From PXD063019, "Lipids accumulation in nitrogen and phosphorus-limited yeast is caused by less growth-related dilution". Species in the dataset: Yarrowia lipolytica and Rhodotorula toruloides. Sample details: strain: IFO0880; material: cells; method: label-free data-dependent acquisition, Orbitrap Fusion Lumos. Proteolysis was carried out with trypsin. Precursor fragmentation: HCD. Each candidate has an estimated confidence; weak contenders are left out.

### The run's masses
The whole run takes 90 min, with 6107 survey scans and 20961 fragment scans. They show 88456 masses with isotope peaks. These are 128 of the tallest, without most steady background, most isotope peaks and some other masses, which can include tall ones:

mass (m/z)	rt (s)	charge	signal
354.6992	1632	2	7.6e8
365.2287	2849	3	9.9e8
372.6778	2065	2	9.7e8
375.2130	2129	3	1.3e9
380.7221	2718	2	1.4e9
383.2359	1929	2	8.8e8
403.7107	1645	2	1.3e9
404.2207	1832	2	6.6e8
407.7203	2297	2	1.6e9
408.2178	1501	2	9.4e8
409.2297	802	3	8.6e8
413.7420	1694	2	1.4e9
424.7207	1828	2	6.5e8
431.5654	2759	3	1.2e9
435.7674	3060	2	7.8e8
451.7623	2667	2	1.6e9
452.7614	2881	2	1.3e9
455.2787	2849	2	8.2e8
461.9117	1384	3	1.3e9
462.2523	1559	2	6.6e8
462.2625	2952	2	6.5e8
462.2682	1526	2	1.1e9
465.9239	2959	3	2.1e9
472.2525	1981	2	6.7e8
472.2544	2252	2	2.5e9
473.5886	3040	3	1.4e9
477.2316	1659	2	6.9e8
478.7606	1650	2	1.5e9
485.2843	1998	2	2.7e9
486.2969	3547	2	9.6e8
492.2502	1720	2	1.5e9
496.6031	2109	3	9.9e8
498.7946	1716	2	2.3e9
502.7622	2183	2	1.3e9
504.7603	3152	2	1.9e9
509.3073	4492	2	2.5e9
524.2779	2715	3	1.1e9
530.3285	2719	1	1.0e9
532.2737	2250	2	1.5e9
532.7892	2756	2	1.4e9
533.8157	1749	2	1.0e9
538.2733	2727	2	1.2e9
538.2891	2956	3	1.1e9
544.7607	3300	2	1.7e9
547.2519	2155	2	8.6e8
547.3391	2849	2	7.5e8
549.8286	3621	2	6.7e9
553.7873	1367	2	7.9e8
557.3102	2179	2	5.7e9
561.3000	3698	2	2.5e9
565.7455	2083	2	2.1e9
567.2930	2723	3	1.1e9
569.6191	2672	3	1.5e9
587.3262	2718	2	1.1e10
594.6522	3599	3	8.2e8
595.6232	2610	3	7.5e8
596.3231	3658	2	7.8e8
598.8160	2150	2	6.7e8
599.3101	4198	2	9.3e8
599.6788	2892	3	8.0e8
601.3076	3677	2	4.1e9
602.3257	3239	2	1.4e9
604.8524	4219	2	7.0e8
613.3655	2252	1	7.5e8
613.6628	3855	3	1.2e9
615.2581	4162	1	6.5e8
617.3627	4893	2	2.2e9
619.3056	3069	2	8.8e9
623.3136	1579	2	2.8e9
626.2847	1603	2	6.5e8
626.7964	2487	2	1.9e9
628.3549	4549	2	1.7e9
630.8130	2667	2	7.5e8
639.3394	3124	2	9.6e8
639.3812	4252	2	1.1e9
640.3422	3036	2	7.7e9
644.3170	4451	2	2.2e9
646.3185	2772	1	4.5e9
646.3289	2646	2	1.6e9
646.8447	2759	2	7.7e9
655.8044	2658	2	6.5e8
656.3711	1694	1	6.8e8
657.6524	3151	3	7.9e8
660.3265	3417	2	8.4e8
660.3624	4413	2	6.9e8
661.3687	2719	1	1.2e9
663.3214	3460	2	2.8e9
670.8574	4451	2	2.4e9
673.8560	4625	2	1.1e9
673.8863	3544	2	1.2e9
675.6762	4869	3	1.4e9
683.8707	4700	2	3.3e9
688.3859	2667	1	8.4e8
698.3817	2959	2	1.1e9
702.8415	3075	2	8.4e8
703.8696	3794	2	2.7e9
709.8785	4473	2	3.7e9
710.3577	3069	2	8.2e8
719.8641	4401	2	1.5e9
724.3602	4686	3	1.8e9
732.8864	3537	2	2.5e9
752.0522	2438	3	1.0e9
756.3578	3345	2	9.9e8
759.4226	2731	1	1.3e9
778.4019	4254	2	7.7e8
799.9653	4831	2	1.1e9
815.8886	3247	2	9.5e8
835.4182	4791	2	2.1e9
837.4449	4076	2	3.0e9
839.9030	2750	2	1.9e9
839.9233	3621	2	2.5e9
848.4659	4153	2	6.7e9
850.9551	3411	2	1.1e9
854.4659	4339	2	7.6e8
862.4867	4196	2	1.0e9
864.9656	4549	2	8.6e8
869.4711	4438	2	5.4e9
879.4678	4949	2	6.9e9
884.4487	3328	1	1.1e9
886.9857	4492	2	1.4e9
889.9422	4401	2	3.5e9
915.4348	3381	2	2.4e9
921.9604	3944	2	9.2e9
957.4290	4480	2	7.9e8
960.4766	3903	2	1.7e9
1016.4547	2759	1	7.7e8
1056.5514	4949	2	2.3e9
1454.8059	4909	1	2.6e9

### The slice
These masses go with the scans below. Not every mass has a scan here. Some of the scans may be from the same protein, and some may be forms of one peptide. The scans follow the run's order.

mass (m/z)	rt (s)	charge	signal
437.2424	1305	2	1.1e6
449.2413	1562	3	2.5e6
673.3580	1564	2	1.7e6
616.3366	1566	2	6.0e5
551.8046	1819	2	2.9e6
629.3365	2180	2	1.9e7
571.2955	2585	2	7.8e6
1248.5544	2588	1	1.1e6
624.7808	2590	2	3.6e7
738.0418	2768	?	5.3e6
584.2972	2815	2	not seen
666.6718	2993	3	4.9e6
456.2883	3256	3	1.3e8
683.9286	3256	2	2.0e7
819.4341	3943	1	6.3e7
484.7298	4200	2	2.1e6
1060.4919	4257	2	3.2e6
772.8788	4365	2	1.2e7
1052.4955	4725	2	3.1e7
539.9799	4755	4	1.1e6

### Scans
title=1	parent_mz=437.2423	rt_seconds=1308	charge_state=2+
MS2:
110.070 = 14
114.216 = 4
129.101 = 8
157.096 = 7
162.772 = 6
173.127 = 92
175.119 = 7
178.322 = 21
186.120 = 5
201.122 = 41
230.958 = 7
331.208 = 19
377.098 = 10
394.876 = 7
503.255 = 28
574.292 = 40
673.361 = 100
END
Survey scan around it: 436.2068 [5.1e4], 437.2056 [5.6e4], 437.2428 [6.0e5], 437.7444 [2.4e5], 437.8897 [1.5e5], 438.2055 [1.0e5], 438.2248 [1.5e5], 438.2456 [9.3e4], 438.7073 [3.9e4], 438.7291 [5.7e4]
Call: TVVAGDGVR 95%
From: Cyclin-domain containing protein (AAT19DRAFT_9770, A0A2T0A0X8)
Ion assignments: 129.101 int(GV-CO) | 157.096 int(GV) | 173.127 a2 | 175.119 y1 | 201.122 b2 | 331.208 y3 | 503.255 y5 | 574.292 y6 | 673.361 y7

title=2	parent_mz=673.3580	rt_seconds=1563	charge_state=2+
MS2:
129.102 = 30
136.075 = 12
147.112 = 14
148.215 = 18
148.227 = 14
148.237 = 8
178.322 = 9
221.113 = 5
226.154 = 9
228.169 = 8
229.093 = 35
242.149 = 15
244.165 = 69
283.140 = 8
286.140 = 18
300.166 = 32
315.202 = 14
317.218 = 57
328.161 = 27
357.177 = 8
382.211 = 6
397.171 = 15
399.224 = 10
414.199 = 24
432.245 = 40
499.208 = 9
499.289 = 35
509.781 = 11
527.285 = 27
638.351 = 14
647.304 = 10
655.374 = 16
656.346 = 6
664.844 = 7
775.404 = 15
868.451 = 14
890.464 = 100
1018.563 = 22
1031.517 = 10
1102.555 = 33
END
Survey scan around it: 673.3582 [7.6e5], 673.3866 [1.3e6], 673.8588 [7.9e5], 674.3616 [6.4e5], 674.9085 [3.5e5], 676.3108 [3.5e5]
Call: GGNVKPESVYAPK 99%
From: Argininosuccinate synthase (RHTO0S_04e10814g, A0A061AQK2)
Ion assignments: 129.102 y1-H2O | 136.075 immonium Y | 147.112 y1 | 226.154 y2-H2O | 228.169 int(VK) | 229.093 b3 | 244.165 y2 | 300.166 a4 | 315.202 y3 | 328.161 b4 | 509.781 y9^2+ | 647.304 int(PESVYA) | 664.844 precursor-NH3^2+ | 775.404 y7-H2O | 868.451 b9 | 890.464 y8 | 1018.563 y9 | 1031.517 b10 | 1102.555 b11

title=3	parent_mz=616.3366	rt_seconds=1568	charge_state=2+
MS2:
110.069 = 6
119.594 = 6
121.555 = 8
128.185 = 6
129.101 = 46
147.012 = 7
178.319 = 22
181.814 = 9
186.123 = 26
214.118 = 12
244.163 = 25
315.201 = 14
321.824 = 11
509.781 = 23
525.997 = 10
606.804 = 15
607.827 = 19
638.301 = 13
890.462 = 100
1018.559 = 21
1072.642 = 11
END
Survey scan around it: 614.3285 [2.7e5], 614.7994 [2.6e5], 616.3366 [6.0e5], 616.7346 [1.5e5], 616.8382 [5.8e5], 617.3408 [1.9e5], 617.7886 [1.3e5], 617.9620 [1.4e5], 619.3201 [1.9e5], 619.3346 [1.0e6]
Relative to scan 2, the neutral mass is about 114.04 Da lighter. Shared peaks include scan 2's y2, y3, y8, y9 and y9^2+. Moved by the same mass: that scan's b4 to 214.118 (b2 here).
Call: NVKPESVYAPK 85% or anything else 15%
From: Argininosuccinate synthase (RHTO0S_04e10814g, A0A061AQK2)
Ion assignments: 129.101 y1-H2O | 186.123 a2 | 214.118 b2 | 244.163 y2 | 315.201 y3 | 509.781 y9^2+ | 607.827 precursor-NH3^2+ | 890.462 y8 | 1018.559 y9

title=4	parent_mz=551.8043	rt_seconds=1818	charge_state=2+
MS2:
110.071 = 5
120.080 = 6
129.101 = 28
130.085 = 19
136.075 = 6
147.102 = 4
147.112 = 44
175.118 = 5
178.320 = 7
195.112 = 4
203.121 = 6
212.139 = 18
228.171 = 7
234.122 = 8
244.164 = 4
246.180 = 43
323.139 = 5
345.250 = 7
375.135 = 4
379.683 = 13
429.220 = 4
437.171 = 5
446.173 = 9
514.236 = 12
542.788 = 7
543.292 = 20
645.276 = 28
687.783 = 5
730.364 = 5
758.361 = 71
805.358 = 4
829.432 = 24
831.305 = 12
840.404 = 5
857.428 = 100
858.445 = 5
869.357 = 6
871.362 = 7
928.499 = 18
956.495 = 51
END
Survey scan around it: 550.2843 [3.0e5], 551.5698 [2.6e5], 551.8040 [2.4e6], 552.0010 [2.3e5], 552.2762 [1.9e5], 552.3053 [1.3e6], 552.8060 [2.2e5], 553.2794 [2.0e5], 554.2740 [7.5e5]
Call: RNNEMLVVK 75% or anything else 25%
From: Proteophosphoglycan ppg4 (FGENESH: predicted gene_13.258, A0A0K3CPD7), if the peptide is right
Ion assignments: 129.101 y1-H2O | 130.085 y1-NH3 | 147.112 y1 | 228.171 y2-H2O | 246.180 y2 | 323.139 b5^2+ | 345.250 y3 | 375.135 int(NEM) | 379.683 b6^2+ | 429.220 b7^2+ | 514.236 b4 | 543.292 precursor-NH3^2+ | 645.276 b5 | 730.364 a6 | 758.361 b6 | 829.432 a7 | 840.404 b7-NH3 | 857.428 b7 | 928.499 y8-H2O | 956.495 b8

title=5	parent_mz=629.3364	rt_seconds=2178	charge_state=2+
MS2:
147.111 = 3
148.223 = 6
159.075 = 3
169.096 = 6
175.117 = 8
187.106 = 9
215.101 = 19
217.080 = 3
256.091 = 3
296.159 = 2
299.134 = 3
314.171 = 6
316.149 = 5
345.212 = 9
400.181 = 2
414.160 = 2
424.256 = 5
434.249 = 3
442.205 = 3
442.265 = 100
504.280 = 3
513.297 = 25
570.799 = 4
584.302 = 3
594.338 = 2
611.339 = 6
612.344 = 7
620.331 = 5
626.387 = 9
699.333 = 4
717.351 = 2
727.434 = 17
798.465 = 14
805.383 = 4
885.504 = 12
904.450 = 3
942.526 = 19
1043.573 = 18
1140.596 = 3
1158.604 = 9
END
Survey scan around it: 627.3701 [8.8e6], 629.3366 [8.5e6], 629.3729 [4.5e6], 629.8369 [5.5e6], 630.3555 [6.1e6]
Call: VDTGSATLAPPTK 99%
From: Proteophosphoglycan ppg4 (FGENESH: predicted gene_13.258, A0A0K3CPD7)
Ion assignments: 147.111 y1 | 159.075 int(TG) | 169.096 int(AP) | 187.106 a2 | 215.101 b2 | 217.080 int(DT) | 296.159 int(PPT) | 316.149 b3 | 345.212 y3 | 424.256 y4-H2O | 434.249 y9-H2O^2+ | 442.265 y4 | 513.297 y5 | 570.799 y12-H2O^2+ | 620.331 precursor-H2O^2+ | 626.387 y6 | 727.434 y7 | 798.465 y8 | 885.504 y9 | 942.526 y10 | 1043.573 y11 | 1140.596 y12-H2O | 1158.604 y12

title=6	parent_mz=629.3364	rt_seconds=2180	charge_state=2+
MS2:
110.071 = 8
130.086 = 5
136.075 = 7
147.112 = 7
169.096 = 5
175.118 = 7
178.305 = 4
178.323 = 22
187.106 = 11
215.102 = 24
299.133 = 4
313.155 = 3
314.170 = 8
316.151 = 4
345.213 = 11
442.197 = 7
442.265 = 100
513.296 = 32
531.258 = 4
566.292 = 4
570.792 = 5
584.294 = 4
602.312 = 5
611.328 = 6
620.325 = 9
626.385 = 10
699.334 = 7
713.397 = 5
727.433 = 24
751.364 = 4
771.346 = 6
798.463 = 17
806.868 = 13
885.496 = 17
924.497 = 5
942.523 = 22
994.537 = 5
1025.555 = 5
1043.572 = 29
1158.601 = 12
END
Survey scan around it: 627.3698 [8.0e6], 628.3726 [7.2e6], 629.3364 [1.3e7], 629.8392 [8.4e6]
The same precursor as scan 5 and at about the same time. The peaks in common include that scan's y5, y6, y7, y8, y9, y10, y11 and y12.
Call: VDTGSATLAPPTK 99%
From: Proteophosphoglycan ppg4 (FGENESH: predicted gene_13.258, A0A0K3CPD7)
Ion assignments: 130.086 y1-NH3 | 147.112 y1 | 169.096 int(AP) | 187.106 a2 | 215.102 b2 | 316.151 b3 | 345.213 y3 | 442.197 b5-H2O | 442.265 y4 | 513.296 y5 | 570.792 y12-H2O^2+ | 620.325 precursor-H2O^2+ | 626.385 y6 | 727.433 y7 | 798.463 y8 | 885.496 y9 | 924.497 y10-H2O | 942.523 y10 | 1025.555 y11-H2O | 1043.572 y11 | 1158.601 y12

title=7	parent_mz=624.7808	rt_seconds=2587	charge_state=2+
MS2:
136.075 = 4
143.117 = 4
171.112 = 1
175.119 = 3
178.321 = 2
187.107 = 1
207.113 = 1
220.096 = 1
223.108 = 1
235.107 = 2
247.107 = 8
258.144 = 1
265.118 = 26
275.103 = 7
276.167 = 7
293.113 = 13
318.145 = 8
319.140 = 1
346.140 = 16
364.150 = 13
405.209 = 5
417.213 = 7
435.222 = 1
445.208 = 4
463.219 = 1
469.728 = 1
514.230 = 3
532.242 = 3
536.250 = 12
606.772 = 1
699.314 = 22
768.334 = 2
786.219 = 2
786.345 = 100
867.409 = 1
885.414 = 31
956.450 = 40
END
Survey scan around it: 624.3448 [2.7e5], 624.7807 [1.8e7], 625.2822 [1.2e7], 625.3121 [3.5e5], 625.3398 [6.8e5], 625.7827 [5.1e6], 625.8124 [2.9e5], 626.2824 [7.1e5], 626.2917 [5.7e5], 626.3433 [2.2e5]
Call: EYAVSYMETR 99%
From: (2E,6E)-farnesyl diphosphate synthase (FGENESH: predicted gene_9.205, A0A0K3CJ78)
Ion assignments: 136.075 immonium Y | 143.117 int(AV-CO) | 171.112 int(AV) | 175.119 y1 | 187.107 int(VS) | 207.113 int(YA-CO) | 235.107 int(YA) | 258.144 int(AVS) | 265.118 a2 | 275.103 b2-H2O | 276.167 y2 | 293.113 b2 | 346.140 b3-H2O | 364.150 b3 | 405.209 y3 | 435.222 a4 | 445.208 b4-H2O | 463.219 b4 | 469.728 y8-H2O^2+ | 532.242 b5-H2O | 536.250 y4 | 699.314 y5 | 768.334 y6-H2O | 786.345 y6 | 867.409 y7-H2O | 885.414 y7 | 956.450 y8

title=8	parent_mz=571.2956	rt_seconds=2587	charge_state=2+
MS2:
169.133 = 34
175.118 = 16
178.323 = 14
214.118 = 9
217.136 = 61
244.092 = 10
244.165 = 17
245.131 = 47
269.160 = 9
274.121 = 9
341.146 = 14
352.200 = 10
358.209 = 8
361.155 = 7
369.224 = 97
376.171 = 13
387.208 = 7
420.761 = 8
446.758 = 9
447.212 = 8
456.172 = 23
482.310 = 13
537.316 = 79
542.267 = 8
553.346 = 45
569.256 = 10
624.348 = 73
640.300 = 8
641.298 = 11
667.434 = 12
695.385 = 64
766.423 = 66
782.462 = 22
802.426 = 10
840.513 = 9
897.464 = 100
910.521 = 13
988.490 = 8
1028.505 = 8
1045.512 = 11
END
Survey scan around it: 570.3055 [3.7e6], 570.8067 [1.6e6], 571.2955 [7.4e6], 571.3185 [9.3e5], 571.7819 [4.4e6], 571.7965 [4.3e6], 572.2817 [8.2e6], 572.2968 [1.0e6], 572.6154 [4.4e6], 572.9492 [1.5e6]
Call: LMMAASPAPPR 99%
From: (2E,6E)-farnesyl diphosphate synthase (FGENESH: predicted gene_9.205, A0A0K3CJ78)
Ion assignments: 175.118 y1 | 217.136 a2 | 245.131 b2 | 269.160 y5^2+ | 274.121 int(MAA) | 352.200 y3-NH3 | 361.155 int(MAAS) | 369.224 y3 | 376.171 b3 | 447.212 b4 | 537.316 y5 | 624.348 y6 | 695.385 y7 | 766.423 y8 | 897.464 y9 | 1028.505 y10

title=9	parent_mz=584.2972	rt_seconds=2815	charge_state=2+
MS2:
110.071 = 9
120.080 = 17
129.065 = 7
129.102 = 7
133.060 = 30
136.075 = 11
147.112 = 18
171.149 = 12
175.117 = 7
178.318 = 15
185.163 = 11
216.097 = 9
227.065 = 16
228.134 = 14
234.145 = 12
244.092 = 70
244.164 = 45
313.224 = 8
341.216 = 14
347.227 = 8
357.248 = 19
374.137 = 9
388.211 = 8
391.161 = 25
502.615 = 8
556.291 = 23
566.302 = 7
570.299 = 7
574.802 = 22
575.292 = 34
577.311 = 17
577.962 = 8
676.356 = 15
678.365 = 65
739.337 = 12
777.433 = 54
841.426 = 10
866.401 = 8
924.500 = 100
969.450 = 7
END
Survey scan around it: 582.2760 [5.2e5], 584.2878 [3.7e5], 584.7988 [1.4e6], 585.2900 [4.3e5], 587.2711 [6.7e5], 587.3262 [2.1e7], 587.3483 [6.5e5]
Call: DQFVTTELSK 99%
From: Argininosuccinate synthase (RHTO0S_04e10814g, A0A061AQK2)
Ion assignments: 120.080 immonium F | 129.102 y1-H2O | 147.112 y1 | 216.097 a2 | 227.065 b2-NH3 | 234.145 y2 | 244.092 b2 | 347.227 y3 | 374.137 b3-NH3 | 391.161 b3 | 575.292 precursor-H2O^2+ | 577.311 y5 | 678.365 y6 | 777.433 y7 | 924.500 y8

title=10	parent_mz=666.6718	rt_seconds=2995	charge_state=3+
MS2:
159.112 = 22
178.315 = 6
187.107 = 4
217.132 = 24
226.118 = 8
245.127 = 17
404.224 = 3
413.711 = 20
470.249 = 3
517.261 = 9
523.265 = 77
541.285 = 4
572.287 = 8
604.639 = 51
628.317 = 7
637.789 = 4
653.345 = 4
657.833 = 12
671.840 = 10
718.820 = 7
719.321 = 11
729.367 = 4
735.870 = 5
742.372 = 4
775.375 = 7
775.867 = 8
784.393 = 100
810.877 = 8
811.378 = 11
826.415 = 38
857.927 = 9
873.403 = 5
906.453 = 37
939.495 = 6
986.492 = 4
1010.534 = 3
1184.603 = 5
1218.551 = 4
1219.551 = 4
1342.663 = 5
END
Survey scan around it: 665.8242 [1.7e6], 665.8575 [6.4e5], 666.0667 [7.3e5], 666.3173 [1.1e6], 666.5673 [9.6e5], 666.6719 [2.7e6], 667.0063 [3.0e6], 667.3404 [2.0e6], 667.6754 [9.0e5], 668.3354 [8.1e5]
Call: SVPFPQSASSALPTSHGTAR 99%
From: Proteophosphoglycan ppg4 (FGENESH: predicted gene_13.258, A0A0K3CPD7)
Ion assignments: 159.112 a2 | 187.107 b2 | 217.132 int(PF-CO) | 226.118 int(PQ) | 245.127 int(PF) | 404.224 y4 | 413.711 y8^2+ | 470.249 y9^2+ | 523.265 y5-H2O | 541.285 y5 | 572.287 y17^3+ | 604.639 y18^3+ | 628.317 y6 | 671.840 y14^2+ | 729.367 y7 | 735.870 y15^2+ | 775.375 y16-H2O^2+ | 775.867 y16-NH3^2+ | 784.393 y16^2+ | 826.415 y8 | 857.927 y17^2+ | 906.453 y18^2+ | 939.495 y9 | 1010.534 y10 | 1184.603 y12 | 1342.663 y14

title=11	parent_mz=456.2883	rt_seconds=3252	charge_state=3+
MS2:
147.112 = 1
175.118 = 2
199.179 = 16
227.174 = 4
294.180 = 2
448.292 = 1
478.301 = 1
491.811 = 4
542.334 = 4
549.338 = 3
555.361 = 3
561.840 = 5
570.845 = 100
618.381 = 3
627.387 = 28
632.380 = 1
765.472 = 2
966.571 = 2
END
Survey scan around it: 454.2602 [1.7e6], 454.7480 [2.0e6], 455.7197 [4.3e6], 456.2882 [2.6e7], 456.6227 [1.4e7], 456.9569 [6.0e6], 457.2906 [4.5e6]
Call: LLGTSLARPVIAR 99%
From: Argininosuccinate synthase (RHTO0S_04e10814g, A0A061AQK2)
Ion assignments: 175.118 y1 | 199.179 a2 | 227.174 b2 | 448.292 y8^2+ | 491.811 y9^2+ | 542.334 y10^2+ | 555.361 y5 | 561.840 y11-H2O^2+ | 570.845 y11^2+ | 618.381 y12-H2O^2+ | 627.387 y12^2+ | 765.472 y7-NH3

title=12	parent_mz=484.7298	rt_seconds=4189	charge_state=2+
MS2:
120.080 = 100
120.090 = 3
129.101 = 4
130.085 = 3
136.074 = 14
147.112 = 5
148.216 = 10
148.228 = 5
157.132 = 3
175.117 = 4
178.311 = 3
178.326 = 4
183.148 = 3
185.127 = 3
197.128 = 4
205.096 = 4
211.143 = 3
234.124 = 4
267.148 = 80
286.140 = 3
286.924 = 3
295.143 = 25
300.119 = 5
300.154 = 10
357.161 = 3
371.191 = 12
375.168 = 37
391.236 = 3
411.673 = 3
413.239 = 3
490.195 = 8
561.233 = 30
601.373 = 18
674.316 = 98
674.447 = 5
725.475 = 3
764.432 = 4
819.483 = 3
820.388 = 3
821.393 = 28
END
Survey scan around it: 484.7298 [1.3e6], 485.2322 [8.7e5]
Call: FFLADC[Nethylmaleimide]K 99%
From: Argininosuccinate synthase (RHTO0S_04e10814g, A0A061AQK2)
Ion assignments: 120.080 immonium F | 129.101 y1-H2O | 130.085 y1-NH3 | 147.112 y1 | 157.132 int(LA-CO) | 185.127 int(LA) | 267.148 a2 | 295.143 b2 | 300.154 int(LAD) | 357.161 y2-H2O | 375.168 y2 | 490.195 y3 | 561.233 y4 | 674.316 y5

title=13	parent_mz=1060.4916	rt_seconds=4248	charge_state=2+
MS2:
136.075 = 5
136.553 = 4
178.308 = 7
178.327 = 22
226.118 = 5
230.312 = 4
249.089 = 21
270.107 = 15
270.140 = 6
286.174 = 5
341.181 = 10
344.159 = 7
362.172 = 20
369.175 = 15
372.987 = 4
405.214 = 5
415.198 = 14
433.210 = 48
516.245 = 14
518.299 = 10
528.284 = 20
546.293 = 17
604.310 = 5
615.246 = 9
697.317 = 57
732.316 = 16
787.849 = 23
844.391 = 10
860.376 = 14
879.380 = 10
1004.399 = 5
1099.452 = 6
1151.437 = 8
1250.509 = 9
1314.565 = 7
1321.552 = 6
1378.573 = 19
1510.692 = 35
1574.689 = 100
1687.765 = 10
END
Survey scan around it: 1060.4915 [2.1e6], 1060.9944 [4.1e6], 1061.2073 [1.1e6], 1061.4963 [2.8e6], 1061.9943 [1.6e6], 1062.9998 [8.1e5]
Call: M[Oxidation]TLALPVGAVM[Oxidation]NC[Nethylmaleimide]ADNSGAK 90%
From: 60S ribosomal protein l23 (FGENESH: predicted gene_9.274, A0A061AUT5)
Ion assignments: 249.089 b2 | 286.174 int(TLA) | 344.159 b3-H2O | 362.172 b3 | 405.214 a4 | 415.198 b4-H2O | 433.210 b4 | 518.299 a5 | 528.284 b5-H2O | 546.293 b5 | 787.849 y15^2+ | 844.391 y16^2+ | 1004.399 y9 | 1151.437 y10 | 1250.509 y11 | 1314.565 y13-CH4SO | 1321.552 y12 | 1378.573 y13 | 1510.692 y15-CH4SO | 1574.689 y15 | 1687.765 y16

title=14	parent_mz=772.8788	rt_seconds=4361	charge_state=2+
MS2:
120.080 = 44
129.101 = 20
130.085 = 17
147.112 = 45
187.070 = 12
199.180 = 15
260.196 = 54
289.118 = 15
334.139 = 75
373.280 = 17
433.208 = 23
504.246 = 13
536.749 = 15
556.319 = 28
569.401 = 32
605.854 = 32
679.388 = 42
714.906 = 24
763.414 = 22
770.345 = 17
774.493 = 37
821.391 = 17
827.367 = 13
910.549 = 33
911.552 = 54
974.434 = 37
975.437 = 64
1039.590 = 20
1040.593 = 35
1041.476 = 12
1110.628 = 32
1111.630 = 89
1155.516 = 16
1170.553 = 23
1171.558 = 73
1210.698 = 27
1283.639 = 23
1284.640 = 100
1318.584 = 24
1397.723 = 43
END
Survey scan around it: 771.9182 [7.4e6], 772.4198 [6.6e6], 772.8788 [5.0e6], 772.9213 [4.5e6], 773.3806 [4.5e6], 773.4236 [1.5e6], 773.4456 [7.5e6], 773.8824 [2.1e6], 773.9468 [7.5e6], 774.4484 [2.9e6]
Call: ILYNGYWFSPER 90%
From: Argininosuccinate synthase (RHTO0S_04e10814g, A0A061AQK2)
Ion assignments: 120.080 immonium F | 199.180 a2 | 821.391 y6 | 1041.476 y8 | 1155.516 y9 | 1318.584 y10

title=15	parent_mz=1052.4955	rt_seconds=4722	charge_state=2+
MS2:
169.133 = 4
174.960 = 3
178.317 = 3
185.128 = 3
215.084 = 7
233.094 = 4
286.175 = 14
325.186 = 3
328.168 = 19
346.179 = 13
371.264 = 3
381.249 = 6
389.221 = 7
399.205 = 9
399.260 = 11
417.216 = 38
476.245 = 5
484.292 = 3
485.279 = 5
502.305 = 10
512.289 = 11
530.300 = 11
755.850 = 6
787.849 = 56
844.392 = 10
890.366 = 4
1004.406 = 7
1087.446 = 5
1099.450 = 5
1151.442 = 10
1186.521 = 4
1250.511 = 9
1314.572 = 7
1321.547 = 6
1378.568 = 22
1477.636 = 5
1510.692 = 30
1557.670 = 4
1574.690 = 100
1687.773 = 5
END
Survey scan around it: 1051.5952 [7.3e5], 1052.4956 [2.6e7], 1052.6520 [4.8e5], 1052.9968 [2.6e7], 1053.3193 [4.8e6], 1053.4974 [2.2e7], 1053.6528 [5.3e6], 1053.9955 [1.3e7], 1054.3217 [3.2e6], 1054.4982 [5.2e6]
Compared with scan 13, this peptide measures about 15.99 Da lighter. Recurring here: scan 13's y10, y11, y12, y13, y15, y15^2+, y16 and y16^2+. Moved by the same mass: scan 13's b2 to 233.094, b3 to 346.179, b4 to 417.216, b5 to 530.300.
Call: MTLALPVGAVM[Oxidation]NC[Nethylmaleimide]ADNSGAK 99%
From: 60S ribosomal protein l23 (FGENESH: predicted gene_9.274, A0A061AUT5)
Ion assignments: 185.128 int(LA) | 215.084 b2-H2O | 233.094 b2 | 286.175 int(TLA) | 325.186 int(PVGA) | 328.168 b3-H2O | 346.179 b3 | 381.249 int(ALPV) | 389.221 a4 | 399.205 b4-H2O | 399.260 int(TLAL) | 417.216 b4 | 476.245 y5 | 502.305 a5 | 512.289 b5-H2O | 530.300 b5 | 755.850 y15-CH4SO^2+ | 787.849 y15^2+ | 844.392 y16^2+ | 890.366 y8 | 1004.406 y9 | 1087.446 y10-CH4SO | 1151.442 y10 | 1186.521 y11-CH4SO | 1250.511 y11 | 1314.572 y13-CH4SO | 1321.547 y12 | 1378.568 y13 | 1477.636 y14 | 1510.692 y15-CH4SO | 1557.670 y15-NH3 | 1574.690 y15 | 1687.773 y16

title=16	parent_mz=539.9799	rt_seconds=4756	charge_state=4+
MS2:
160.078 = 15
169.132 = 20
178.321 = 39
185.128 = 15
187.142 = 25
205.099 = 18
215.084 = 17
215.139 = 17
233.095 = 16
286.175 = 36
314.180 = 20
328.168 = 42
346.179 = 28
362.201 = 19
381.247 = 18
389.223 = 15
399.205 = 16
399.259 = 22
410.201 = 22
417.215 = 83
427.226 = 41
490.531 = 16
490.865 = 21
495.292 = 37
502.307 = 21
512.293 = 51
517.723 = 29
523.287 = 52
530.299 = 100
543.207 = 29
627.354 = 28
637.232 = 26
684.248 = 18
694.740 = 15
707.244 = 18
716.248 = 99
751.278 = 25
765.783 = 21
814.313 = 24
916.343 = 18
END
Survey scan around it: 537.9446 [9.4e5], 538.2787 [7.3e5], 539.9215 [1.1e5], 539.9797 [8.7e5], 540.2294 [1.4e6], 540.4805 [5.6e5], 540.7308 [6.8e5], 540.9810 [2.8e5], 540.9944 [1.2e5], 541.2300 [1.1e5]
Call: MTLALPVGAVM[Oxidation]NC[Nethylmaleimide]ADNSGAK plus an iron(III) ion in place of three protons (+52.911 Da), site not determined 40% or anything else 60%
From: 60S ribosomal protein l23 (FGENESH: predicted gene_9.274, A0A061AUT5), if the peptide is right
Ion assignments: 185.128 int(LA) | 187.142 int(TL-CO) | 205.099 a2 | 215.084 b2-H2O | 215.139 int(TL) | 233.095 b2 | 286.175 int(TLA) | 328.168 b3-H2O | 346.179 b3 | 362.201 y4 | 381.247 int(ALPV) | 389.223 a4 | 399.205 b4-H2O | 399.259 int(TLAL) | 417.215 b4 | 502.307 a5 | 512.293 b5-H2O | 530.299 b5 | 627.354 b6 | 684.248 y13-CH4SO^2+ | 707.244 y13-H2O^2+ | 716.248 y13^2+ | 765.783 y14^2+ | 814.313 y15^2+

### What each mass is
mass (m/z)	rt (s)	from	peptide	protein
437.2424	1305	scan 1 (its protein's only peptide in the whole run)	TVVAGDGVR	Cyclin-domain containing protein (A0A2T0A0X8) (rests on one peptide)
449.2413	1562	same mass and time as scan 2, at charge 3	GGNVKPESVYAPK	Argininosuccinate synthase (A0A061AQK2)
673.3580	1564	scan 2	GGNVKPESVYAPK	Argininosuccinate synthase (A0A061AQK2)
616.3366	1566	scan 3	NVKPESVYAPK	Argininosuccinate synthase (A0A061AQK2)
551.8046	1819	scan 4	RNNEMLVVK (uncertain)	Proteophosphoglycan ppg4 (A0A0K3CPD7), if the peptide is right
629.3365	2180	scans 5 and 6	VDTGSATLAPPTK	Proteophosphoglycan ppg4 (A0A0K3CPD7)
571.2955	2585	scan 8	LMMAASPAPPR	(2E,6E)-farnesyl diphosphate synthase (A0A0K3CJ78)
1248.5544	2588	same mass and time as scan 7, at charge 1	EYAVSYMETR	(2E,6E)-farnesyl diphosphate synthase (A0A0K3CJ78)
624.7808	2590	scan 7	EYAVSYMETR	(2E,6E)-farnesyl diphosphate synthase (A0A0K3CJ78)
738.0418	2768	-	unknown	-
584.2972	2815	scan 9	DQFVTTELSK	Argininosuccinate synthase (A0A061AQK2)
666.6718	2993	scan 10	SVPFPQSASSALPTSHGTAR	Proteophosphoglycan ppg4 (A0A0K3CPD7)
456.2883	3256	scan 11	LLGTSLARPVIAR	Argininosuccinate synthase (A0A061AQK2)
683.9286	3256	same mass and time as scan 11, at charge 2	LLGTSLARPVIAR	Argininosuccinate synthase (A0A061AQK2)
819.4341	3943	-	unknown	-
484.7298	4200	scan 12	FFLADC[Nethylmaleimide]K	Argininosuccinate synthase (A0A061AQK2)
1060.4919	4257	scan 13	M[Oxidation]TLALPVGAVM[Oxidation]NC[Nethylmaleimide]ADNSGAK	60S ribosomal protein l23 (A0A061AUT5)
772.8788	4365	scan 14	ILYNGYWFSPER	Argininosuccinate synthase (A0A061AQK2)
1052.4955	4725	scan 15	MTLALPVGAVM[Oxidation]NC[Nethylmaleimide]ADNSGAK	60S ribosomal protein l23 (A0A061AUT5)
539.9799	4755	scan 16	MTLALPVGAVM[Oxidation]NC[Nethylmaleimide]ADNSGAK, carrying an iron(III) ion in place of three protons (+52.911 Da) at an undetermined site (only a guess)	60S ribosomal protein l23 (A0A061AUT5), if the peptide is right

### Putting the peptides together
- Scans 2, 3, 9, 11, 12 and 14: 6 peptides of Argininosuccinate synthase (RHTO0S_04e10814g, A0A061AQK2). These scans cover residues 65-71, 94-106, 326-347 and 427-439 of its 442 residues.
- Scans 5, 6 and 10: 2 peptides of Proteophosphoglycan ppg4 (FGENESH: predicted gene_13.258, A0A0K3CPD7). These scans cover residues 724-736 and 752-771 of its 875 residues. Scan 4 may belong here too.
- Scans 7 and 8: 2 peptides of (2E,6E)-farnesyl diphosphate synthase (FGENESH: predicted gene_9.205, A0A0K3CJ78). These scans cover residues 180-190 and 264-273 of its 359 residues.